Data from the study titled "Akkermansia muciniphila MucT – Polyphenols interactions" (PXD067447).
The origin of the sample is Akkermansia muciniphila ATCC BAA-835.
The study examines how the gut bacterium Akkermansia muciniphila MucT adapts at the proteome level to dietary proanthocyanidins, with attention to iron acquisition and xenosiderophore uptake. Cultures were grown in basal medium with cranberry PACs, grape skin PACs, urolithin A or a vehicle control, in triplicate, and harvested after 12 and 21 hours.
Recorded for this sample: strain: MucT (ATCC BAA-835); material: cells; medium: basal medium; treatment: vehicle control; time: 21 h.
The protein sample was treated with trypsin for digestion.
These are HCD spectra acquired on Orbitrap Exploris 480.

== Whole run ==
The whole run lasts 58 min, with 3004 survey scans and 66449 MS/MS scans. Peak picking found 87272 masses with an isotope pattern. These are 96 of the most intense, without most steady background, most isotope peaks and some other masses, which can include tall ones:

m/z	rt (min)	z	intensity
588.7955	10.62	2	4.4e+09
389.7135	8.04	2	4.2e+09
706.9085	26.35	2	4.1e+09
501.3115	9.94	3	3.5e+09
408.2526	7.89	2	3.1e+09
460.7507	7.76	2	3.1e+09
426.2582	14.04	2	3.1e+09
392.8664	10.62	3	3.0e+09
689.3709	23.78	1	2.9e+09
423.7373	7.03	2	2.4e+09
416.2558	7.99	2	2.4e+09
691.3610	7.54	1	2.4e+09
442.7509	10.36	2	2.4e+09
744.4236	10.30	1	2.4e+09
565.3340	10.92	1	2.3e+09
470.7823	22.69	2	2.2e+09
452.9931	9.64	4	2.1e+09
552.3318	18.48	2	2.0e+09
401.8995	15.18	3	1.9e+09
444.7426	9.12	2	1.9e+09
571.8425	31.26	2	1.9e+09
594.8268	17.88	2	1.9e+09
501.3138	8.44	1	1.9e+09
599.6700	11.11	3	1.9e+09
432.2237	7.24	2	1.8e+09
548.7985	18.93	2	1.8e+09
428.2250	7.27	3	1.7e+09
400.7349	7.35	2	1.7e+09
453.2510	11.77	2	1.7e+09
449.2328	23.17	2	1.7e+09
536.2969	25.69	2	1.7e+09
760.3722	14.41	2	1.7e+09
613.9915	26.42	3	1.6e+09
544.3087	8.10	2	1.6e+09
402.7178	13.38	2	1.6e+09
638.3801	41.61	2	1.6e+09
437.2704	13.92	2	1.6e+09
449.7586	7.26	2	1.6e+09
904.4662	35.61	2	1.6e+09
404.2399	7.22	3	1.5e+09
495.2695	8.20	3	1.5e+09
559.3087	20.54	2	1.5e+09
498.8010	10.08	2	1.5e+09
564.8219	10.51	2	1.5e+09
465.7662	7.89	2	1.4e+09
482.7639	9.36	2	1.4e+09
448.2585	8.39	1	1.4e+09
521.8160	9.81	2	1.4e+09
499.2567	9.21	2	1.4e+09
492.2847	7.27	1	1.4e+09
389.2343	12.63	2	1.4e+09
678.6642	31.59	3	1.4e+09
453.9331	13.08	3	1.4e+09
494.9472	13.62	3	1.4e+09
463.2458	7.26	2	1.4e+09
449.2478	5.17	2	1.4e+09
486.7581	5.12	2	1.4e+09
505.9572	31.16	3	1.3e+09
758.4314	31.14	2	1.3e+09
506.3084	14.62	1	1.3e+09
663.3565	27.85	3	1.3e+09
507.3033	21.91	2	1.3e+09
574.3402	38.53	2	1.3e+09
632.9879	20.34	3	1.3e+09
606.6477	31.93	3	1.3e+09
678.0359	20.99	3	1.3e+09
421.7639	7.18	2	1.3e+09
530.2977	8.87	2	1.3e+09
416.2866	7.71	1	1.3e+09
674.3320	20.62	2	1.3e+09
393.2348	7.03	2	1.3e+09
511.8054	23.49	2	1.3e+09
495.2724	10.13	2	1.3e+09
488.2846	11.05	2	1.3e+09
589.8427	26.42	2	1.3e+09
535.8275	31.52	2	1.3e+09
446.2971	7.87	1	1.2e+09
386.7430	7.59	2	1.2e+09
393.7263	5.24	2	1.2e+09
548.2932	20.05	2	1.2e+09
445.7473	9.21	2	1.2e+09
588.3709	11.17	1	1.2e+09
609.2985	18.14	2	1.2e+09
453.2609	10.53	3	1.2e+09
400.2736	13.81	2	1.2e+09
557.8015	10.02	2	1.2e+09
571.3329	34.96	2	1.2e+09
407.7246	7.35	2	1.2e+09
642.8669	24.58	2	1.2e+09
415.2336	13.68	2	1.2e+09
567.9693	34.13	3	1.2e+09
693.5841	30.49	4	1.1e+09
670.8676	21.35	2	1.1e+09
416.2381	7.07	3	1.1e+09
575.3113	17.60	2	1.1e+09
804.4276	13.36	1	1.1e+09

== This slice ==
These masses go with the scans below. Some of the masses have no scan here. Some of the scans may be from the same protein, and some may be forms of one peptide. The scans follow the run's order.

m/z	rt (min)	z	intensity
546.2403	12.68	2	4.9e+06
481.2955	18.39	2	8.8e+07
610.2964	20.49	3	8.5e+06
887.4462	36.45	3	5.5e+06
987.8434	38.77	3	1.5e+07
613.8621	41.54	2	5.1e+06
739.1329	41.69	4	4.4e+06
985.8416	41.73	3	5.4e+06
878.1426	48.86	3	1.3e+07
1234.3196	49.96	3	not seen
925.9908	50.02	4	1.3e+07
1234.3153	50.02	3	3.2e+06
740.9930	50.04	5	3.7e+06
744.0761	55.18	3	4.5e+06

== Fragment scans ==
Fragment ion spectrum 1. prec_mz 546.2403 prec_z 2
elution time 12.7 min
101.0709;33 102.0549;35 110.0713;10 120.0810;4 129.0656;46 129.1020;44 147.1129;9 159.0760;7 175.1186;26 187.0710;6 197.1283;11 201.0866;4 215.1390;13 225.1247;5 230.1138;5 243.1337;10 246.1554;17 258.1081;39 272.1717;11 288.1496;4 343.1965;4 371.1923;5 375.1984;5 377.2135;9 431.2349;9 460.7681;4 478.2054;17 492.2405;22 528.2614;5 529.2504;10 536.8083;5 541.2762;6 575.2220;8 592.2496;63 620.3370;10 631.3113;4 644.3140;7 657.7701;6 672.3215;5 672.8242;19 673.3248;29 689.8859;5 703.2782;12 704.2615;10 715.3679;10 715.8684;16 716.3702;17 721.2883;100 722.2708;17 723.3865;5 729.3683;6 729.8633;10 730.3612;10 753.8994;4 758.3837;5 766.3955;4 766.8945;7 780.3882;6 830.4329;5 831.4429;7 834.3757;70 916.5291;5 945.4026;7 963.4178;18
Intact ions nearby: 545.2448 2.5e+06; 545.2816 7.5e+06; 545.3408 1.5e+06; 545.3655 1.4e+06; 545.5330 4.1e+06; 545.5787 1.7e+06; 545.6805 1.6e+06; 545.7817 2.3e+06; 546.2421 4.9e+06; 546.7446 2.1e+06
Plausible peptides: {"GAELENCEAR": 0.90}
Ion assignments:
y1+ 175.12
y2+ 246.16
y3+ 375.20
y4+ 478.21
y5+ 592.25
y6+ 721.29
y7+ 834.38
y8+ 963.42
b2+ 129.07
b3+ 258.11
b4+ 371.19
y5-NH3+ 575.22
y6-H2O+ 703.28
y6-NH3+ 704.26
y8-H2O+ 945.40
a2+ 101.07
a3+ 230.11
a4+ 343.20
int. AE 201.09
int. EL-CO 215.14
int. EL-H2O 225.12
int. EL 243.13
imm(E) 102.05

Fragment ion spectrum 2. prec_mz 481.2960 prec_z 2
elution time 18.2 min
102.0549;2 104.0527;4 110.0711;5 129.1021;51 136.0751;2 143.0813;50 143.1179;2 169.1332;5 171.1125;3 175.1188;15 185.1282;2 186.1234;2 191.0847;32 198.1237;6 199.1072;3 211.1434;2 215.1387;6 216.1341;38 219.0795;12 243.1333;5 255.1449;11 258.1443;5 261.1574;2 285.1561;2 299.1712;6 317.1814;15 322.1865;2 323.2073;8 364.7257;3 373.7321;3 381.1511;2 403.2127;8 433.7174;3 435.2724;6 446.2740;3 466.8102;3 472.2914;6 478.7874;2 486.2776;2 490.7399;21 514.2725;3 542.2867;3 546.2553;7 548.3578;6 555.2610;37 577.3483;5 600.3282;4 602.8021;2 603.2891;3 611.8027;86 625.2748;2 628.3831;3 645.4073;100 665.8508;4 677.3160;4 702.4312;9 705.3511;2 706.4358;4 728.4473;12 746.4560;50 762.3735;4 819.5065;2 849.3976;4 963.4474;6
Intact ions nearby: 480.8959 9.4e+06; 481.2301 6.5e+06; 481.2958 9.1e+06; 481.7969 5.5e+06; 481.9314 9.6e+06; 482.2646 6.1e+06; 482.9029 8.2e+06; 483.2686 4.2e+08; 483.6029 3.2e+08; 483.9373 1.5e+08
Plausible peptides: {"SKTPIIFR": 0.99}
Ion assignments:
y1+ 175.12
y2+ 322.19
y3+ 435.27
y4+ 548.36
y5+ 645.41
y5++ 323.21
y6+ 746.46
y6++ 373.73
b2+ 216.13
b3+ 317.18
y5-NH3+ 628.38
y6-H2O+ 728.45
y6-H2O++ 364.73
b2-H2O+ 198.12
b2-NH3+ 199.11
b3-H2O+ 299.17
precursor-H2O++ 472.29

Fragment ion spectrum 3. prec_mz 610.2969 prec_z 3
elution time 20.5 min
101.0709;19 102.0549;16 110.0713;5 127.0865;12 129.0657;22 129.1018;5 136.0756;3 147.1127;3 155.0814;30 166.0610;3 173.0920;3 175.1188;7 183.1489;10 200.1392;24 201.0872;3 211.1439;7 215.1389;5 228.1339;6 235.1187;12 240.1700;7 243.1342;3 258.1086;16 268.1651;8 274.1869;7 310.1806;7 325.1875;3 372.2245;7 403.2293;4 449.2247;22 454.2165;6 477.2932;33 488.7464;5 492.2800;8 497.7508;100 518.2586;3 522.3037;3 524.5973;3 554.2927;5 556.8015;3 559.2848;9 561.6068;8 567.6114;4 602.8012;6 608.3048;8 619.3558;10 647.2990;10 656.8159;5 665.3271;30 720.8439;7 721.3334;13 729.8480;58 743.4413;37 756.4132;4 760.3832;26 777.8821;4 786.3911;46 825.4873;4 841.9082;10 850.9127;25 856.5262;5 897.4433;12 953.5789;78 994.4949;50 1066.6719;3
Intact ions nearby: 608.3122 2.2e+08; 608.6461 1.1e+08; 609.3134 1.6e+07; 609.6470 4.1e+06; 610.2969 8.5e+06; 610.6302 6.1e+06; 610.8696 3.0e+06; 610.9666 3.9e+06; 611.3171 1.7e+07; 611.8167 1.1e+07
Against scan 1, this peptide measures about 737.40 Da heavier. Recurring here: scan 1's b2+, b3+ and y1+.
Plausible peptides: {"GAELENCEARHPFLSR": 0.99}
Ion assignments:
y1+ 175.12
y4+ 522.30
y5+ 619.36
y5++ 310.18
y6+ 756.41
y8++ 492.28
y9++ 556.80
y10++ 608.30
y11++ 665.33
y12++ 729.85
y13++ 786.39
y13+++ 524.60
y14++ 850.91
y14+++ 567.61
b2+ 129.07
b3+ 258.11
y11-NH3++ 656.82
y12-H2O++ 720.84
y12-NH3++ 721.33
y13-NH3++ 777.88
y14-H2O++ 841.91
a2+ 101.07
imm(E) 102.05
imm(H) 110.07

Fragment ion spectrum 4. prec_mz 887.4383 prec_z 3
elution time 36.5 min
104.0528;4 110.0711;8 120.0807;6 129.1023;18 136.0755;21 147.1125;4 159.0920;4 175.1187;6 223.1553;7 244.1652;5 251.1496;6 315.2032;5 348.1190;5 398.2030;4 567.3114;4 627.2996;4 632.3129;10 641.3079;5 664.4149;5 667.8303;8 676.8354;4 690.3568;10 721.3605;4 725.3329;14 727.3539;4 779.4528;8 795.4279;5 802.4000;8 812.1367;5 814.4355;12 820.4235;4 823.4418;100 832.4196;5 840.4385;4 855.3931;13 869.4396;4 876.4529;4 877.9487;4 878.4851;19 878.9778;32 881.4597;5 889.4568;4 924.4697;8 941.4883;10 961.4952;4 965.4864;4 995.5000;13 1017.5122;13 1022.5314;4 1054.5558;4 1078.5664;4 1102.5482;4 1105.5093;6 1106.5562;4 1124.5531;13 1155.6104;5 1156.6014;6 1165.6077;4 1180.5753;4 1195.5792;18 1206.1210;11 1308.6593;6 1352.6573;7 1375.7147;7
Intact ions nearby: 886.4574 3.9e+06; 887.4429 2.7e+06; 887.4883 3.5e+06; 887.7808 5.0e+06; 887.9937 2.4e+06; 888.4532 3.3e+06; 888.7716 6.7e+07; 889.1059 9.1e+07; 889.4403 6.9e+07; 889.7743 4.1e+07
Plausible peptides: {"KPVQWSYGAYTALAEAEIDYKEK": 0.90}
Ion assignments:
y1+ 147.11
y4+ 567.31
y6+ 795.43
y7+ 924.47
y8+ 995.50
y9+ 1124.55
y10+ 1195.58
y11+ 1308.66
y12++ 690.36
b7+ 889.46
b9+ 1017.51
b10+ 1180.58
b11++ 641.31
b12+ 1352.66
b12++ 676.84
y1-H2O+ 129.10
b11-H2O++ 632.31
b12-H2O++ 667.83
imm(Y) 136.08
imm(W) 159.09

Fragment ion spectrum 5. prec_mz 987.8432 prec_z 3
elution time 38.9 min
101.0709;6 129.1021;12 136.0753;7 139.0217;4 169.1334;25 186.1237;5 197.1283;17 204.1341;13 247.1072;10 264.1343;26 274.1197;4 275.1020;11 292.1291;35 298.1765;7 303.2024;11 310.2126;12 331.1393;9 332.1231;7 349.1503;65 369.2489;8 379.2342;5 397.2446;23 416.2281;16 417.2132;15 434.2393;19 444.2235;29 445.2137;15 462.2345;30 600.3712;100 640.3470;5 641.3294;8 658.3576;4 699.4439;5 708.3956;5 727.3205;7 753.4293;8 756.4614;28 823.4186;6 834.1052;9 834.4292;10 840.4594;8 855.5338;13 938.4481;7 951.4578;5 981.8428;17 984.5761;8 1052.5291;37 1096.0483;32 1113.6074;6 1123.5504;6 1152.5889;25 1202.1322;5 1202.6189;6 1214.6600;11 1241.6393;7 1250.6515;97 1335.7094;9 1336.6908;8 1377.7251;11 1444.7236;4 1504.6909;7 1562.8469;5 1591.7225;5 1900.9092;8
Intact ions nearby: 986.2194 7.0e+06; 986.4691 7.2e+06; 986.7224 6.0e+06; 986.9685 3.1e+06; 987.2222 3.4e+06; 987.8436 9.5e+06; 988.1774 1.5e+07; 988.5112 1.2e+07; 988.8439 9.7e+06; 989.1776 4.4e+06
Plausible peptides: {"QYGLPVLSPVDDDGKYTEEVGVPSLVGK": 0.99}
Ion assignments:
y2+ 204.13
y3+ 303.20
y6+ 600.37
y7+ 699.44
y8+ 756.46
y9+ 855.53
y10+ 984.58
y11+ 1113.61
y12+ 1214.66
y13+ 1377.73
y15+ 1562.85
y20++ 1052.53
y21++ 1096.05
y22++ 1152.59
y23++ 1202.13
y24++ 1250.65
y26++ 1335.71
b2+ 292.13
b3+ 349.15
b4+ 462.23
b6+ 658.36
y1-H2O+ 129.10
y2-H2O+ 186.12
y24-H2O++ 1241.64
b2-H2O+ 274.12
b2-NH3+ 275.10
b3-H2O+ 331.14
b3-NH3+ 332.12
b4-H2O+ 444.22
b4-NH3+ 445.21
b6-H2O+ 640.35
b6-NH3+ 641.33
b7-H2O+ 753.43
b8-H2O+ 840.46
b21-NH3++ 1123.55
a1+ 101.07
a2+ 264.13
a4+ 434.24
precursor-H2O+++ 981.84
int. PV-CO 169.13
int. PV 197.13
int. LSP 298.18
int. LPV 310.21
int. PVLS 397.24
imm(Y) 136.08

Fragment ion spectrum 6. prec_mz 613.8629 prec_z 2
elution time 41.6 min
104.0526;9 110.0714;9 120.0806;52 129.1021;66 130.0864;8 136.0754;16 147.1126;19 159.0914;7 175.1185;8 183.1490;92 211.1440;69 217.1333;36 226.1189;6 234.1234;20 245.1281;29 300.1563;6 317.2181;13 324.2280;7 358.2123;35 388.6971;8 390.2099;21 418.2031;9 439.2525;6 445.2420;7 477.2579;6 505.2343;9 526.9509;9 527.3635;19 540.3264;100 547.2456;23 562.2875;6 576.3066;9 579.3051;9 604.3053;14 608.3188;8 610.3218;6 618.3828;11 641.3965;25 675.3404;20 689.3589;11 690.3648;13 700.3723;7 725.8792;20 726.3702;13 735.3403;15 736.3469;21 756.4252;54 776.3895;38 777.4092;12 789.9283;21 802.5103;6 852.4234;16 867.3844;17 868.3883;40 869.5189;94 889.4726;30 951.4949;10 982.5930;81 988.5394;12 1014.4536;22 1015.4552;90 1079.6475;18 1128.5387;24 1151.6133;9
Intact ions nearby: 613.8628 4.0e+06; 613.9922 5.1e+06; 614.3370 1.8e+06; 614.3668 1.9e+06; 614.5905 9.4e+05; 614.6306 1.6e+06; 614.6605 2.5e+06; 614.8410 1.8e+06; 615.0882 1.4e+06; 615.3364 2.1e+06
Plausible peptides: {"FPLLDNPLGLK": 0.99}
Ion assignments:
y1+ 147.11
y3+ 317.22
y6+ 641.40
y7+ 756.43
y9+ 982.59
y10+ 1079.65
y10++ 540.33
b2+ 245.13
b3+ 358.21
b6+ 700.37
y1-H2O+ 129.10
y1-NH3+ 130.09
a2+ 217.13
int. PLL 324.23
int. PLLD 439.25
imm(F) 120.08
Another precursor seems to contribute: NFKAEVYVLTKEEGGR/3 at m/z 613.99, with y1+ 175.12, y4+ 418.20, y5+ 547.25, y6+ 675.34, b6+ 689.36, y7+ 776.39, b7+ 852.42, y8+ 889.47, b8+ 951.49, y9+ 988.54

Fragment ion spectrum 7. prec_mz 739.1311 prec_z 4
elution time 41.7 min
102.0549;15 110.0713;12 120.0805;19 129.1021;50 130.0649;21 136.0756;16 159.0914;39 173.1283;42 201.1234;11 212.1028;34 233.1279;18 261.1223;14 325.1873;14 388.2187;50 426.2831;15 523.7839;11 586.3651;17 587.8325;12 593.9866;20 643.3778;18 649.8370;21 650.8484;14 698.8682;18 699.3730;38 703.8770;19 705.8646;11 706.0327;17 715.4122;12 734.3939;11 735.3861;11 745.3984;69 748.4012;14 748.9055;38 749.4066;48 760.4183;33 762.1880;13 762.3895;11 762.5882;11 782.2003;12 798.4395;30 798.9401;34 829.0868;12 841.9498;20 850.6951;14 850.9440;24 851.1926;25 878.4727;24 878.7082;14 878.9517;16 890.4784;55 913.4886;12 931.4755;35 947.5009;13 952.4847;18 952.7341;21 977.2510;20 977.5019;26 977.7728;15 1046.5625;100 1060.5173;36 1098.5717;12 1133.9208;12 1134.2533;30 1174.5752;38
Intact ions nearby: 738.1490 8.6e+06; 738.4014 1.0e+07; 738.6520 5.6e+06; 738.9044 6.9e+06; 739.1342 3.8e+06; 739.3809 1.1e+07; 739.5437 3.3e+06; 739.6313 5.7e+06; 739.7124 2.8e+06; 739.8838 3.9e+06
Plausible peptides: {"RLGVFGDWENPYLTMKPAYEANILR": 0.99}
Ion assignments:
y5+ 586.37
y6+ 715.41
y7+ 878.47
y9+ 1046.56
y9++ 523.78
y10++ 587.83
y12++ 703.88
y13++ 760.42
y14++ 841.95
y15++ 890.48
y15+++ 593.99
y16++ 947.50
b4+ 426.28
b7+ 745.40
b8+ 931.48
b9+ 1060.52
b10+ 1174.58
int. PYLTMK 734.39
imm(E) 102.05
imm(F) 120.08
imm(Y) 136.08
imm(W) 159.09

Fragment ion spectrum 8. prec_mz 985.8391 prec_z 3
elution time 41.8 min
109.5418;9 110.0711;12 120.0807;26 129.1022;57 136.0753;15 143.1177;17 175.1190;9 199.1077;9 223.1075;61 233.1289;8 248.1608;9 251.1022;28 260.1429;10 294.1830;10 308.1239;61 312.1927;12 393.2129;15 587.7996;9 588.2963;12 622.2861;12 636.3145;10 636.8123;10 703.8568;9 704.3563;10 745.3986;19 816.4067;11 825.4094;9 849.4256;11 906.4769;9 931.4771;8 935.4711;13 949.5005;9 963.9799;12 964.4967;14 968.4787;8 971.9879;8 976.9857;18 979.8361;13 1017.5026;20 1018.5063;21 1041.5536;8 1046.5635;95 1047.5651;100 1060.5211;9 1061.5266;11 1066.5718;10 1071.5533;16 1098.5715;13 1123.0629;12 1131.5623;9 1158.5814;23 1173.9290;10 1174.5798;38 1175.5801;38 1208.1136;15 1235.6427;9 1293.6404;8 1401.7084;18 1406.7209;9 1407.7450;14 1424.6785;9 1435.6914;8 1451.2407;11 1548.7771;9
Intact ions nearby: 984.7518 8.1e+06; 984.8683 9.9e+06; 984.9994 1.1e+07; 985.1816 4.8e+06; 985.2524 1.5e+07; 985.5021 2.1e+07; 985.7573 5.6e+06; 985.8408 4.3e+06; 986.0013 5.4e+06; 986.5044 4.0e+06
Plausible peptides: {"RLGVFGDWENPYLTMKPAYEANILR as its M+2 isotope": 0.75, "RLGVFGDWENPYLTMKPAYEAN(+0.98)ILR as its M+1 isotope": 0.15}
Ion assignments, taking the likeliest candidate:
y1+ 175.12
y8+ 949.50
y9+ 1046.56
b7+ 745.40
b8+ 931.48
b9+ 1060.52
b11++ 636.31
b20-H2O++ 1175.58
imm(F) 120.08
imm(Y) 136.08
b11++ isotope 636.81
y9+ isotope 1047.57
b9+ isotope 1061.53

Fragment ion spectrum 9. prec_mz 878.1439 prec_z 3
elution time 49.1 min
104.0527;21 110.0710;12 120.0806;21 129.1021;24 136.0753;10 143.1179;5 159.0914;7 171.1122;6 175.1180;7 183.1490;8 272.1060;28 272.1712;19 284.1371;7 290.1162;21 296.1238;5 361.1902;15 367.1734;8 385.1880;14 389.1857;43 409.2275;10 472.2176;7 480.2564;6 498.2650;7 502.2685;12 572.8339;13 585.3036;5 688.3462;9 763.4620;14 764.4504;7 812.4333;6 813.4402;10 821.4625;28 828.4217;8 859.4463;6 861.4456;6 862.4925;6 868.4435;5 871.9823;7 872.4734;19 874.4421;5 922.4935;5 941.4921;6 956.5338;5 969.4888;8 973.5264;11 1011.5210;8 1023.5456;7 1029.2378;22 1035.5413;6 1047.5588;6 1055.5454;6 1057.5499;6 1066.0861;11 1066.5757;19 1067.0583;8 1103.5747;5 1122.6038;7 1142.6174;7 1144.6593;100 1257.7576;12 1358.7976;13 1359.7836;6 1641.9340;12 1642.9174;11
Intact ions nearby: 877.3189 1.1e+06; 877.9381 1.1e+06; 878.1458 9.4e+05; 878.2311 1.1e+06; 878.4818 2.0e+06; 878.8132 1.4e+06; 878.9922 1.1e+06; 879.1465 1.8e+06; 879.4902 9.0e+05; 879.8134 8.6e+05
Plausible peptides: {"ASMVIWTTTPWTLPANVGLALHPR": 0.50, "ASMVIWTTTPWTLPANVGIALHPR": 0.50}
Ion assignments, taking the likeliest candidate:
y1+ 175.12
y2+ 272.17
y3+ 409.23
y7+ 763.46
y11+ 1144.66
y11++ 572.83
y12+ 1257.76
y13+ 1358.80
y15+ 1641.93
y15++ 821.46
y16++ 871.98
y19++ 1066.09
y20++ 1122.60
b3+ 290.12
b4+ 389.19
b5+ 502.27
b6+ 688.35
y19-NH3++ 1057.55
b3-H2O+ 272.11
a4+ 361.19
precursor-NH3+++ 872.47
int. GL-CO 143.12
int. GL 171.11
int. PW 284.14
int. TPW-H2O 367.17
int. TPW 385.19
imm(M) 104.05
imm(H) 110.07
imm(W) 159.09

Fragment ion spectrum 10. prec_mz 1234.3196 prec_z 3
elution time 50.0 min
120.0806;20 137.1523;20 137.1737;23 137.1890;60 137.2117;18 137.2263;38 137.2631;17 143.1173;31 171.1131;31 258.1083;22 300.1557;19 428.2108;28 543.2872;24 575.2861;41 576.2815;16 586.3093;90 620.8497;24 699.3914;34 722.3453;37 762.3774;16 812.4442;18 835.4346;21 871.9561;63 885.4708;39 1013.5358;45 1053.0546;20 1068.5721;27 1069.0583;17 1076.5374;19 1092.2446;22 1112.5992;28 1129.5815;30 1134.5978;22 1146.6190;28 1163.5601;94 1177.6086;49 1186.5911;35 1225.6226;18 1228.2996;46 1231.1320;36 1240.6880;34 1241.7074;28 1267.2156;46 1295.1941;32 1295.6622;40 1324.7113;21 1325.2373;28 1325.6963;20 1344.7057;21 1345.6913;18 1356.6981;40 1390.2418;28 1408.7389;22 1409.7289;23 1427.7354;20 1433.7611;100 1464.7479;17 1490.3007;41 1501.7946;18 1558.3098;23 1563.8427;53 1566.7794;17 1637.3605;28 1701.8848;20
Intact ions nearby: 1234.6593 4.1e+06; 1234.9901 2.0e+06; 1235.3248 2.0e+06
Plausible peptides: {"AVEQFFISMDKLRPQALEEIDKVQWLPAWGR": 0.99}
Ion assignments:
y5+ 586.31
y6+ 699.39
y7+ 885.47
y8+ 1013.54
y9+ 1112.60
y10+ 1240.69
y10++ 620.85
y18++ 1068.57
y19++ 1146.62
y21++ 1267.22
y22++ 1324.71
y23++ 1390.24
y24++ 1433.76
y25++ 1490.30
y26++ 1563.84
y27++ 1637.36
y28+++ 1134.60
y29+++ 1177.61
b2+ 171.11
b3+ 300.16
b4+ 428.21
b5+ 575.29
b6+ 722.35
b7+ 835.43
b12+ 1409.73
b21++ 1231.13
b22++ 1295.19
b23++ 1344.71
b24++ 1408.74
b25++ 1501.79
b26++ 1558.31
a2+ 143.12
precursor-H2O+++ 1228.30
int. EQ 258.11
imm(F) 120.08

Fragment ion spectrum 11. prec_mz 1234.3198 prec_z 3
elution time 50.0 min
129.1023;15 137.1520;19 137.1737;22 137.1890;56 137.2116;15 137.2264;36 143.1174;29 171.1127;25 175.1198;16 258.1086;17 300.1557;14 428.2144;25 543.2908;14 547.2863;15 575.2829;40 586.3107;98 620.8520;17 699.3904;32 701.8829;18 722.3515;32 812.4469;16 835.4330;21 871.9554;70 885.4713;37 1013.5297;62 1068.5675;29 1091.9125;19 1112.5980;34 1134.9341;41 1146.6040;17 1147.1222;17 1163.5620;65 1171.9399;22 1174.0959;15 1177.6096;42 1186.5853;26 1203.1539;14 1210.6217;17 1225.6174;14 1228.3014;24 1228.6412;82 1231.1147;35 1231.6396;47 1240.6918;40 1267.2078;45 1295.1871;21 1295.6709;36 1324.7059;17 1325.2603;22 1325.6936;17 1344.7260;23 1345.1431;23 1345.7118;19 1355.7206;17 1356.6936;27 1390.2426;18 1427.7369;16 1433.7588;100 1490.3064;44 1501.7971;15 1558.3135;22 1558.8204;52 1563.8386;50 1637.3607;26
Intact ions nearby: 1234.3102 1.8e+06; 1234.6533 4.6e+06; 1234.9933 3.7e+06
Same precursor as scan 10 and at about the same time. The peaks in common include that scan's y21++, y22++, y23++, y24++, y25++, y26++, y27++ and y29+++.
Plausible peptides: {"AVEQFFISMDKLRPQALEEIDKVQWLPAWGR": 0.99}
Ion assignments:
y1+ 175.12
y5+ 586.31
y6+ 699.39
y7+ 885.47
y8+ 1013.53
y9+ 1112.60
y10+ 1240.69
y10++ 620.85
y11+ 1355.72
y18++ 1068.57
y19++ 1146.60
y20++ 1203.15
y21++ 1267.21
y22++ 1324.71
y23++ 1390.24
y24++ 1433.76
y25++ 1490.31
y26++ 1563.84
y27++ 1637.36
y29+++ 1177.61
b2+ 171.11
b3+ 300.16
b4+ 428.21
b5+ 575.28
b6+ 722.35
b7+ 835.43
b21++ 1231.11
b22++ 1295.19
b23++ 1344.73
b25++ 1501.80
b26++ 1558.31
a2+ 143.12
a5+ 547.29
precursor-H2O+++ 1228.30
precursor-NH3+++ 1228.64
int. EQ 258.11
b26++ isotope 1558.82

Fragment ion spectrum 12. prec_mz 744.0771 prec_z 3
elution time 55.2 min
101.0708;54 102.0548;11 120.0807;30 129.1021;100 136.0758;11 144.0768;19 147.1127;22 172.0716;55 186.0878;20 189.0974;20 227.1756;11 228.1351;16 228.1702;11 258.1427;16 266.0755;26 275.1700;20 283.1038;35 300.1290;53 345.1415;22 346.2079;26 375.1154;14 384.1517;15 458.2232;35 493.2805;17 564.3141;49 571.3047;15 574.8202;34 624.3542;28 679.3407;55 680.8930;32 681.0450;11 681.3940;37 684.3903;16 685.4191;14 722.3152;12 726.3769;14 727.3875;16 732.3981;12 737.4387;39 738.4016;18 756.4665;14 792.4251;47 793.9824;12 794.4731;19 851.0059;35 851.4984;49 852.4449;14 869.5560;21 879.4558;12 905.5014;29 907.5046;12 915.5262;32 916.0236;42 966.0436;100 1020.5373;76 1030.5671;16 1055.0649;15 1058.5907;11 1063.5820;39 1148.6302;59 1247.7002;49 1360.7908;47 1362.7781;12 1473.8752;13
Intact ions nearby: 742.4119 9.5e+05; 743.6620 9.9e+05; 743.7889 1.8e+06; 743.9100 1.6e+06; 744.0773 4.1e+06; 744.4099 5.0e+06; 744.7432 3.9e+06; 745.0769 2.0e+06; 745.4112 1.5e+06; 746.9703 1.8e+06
Plausible peptides: {"NGQTENLIIVKDLLDAFAQK": 0.99}
Ion assignments:
y1+ 147.11
y2+ 275.17
y3+ 346.21
y4+ 493.28
y5+ 564.31
y6+ 679.34
y7+ 792.43
y8+ 905.50
y9+ 1020.54
y10+ 1148.63
y10++ 574.82
y11+ 1247.70
y11++ 624.35
y12+ 1360.79
y12++ 680.89
y13+ 1473.88
y13++ 737.44
y14++ 793.98
y15++ 851.01
y16++ 915.53
y17++ 966.04
y19++ 1058.59
b2+ 172.07
b3+ 300.13
y1-H2O+ 129.10
y2-NH3+ 258.14
b3-NH3+ 283.10
b4-NH3+ 384.15
a2+ 144.08
precursor-NH3+++ 738.40
int. GQ 186.09
int. LI 227.18
int. NL 228.14
int. VK 228.17
int. TEN 345.14
int. TENL 458.22
imm(Q) 101.07
imm(E) 102.05
imm(F) 120.08
y12++ isotope 681.39
y16++ isotope 916.02

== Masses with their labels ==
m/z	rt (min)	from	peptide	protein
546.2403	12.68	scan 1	GAELENCEAR	ileS
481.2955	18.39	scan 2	SKTPIIFR	ileS
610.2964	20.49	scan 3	GAELENCEARHPFLSR	ileS
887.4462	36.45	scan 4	KPVQWSYGAYTALAEAEIDYKEK	ileS
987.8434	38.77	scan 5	QYGLPVLSPVDDDGKYTEEVGVPSLVGK	ileS
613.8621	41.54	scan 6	FPLLDNPLGLK	ileS
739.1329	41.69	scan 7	RLGVFGDWENPYLTMKPAYEANILR	ileS
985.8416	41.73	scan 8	RLGVFGDWENPYLTMKPAYEANILR as its M+2 isotope (uncertain)	ileS
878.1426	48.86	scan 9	ASMVIWTTTPWTLPANVGLALHPR (I or L uncertain)	ileS
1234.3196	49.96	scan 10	AVEQFFISMDKLRPQALEEIDKVQWLPAWGR	ileS
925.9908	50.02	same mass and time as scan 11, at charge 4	AVEQFFISMDKLRPQALEEIDKVQWLPAWGR	ileS
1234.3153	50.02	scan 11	AVEQFFISMDKLRPQALEEIDKVQWLPAWGR	ileS
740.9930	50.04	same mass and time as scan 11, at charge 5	AVEQFFISMDKLRPQALEEIDKVQWLPAWGR	ileS
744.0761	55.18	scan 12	NGQTENLIIVKDLLDAFAQK	ileS

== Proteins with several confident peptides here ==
- Scans 1, 2, 3, 4, 5, 6, 7, 8, 9, 10, 11 and 12: 10 peptides of Isoleucine--tRNA ligase (ileS, B2UM84). These scans cover residues 145-169, 185-207, 216-250, 261-280, 294-309, 344-371 and 406-444 of its 909 residues.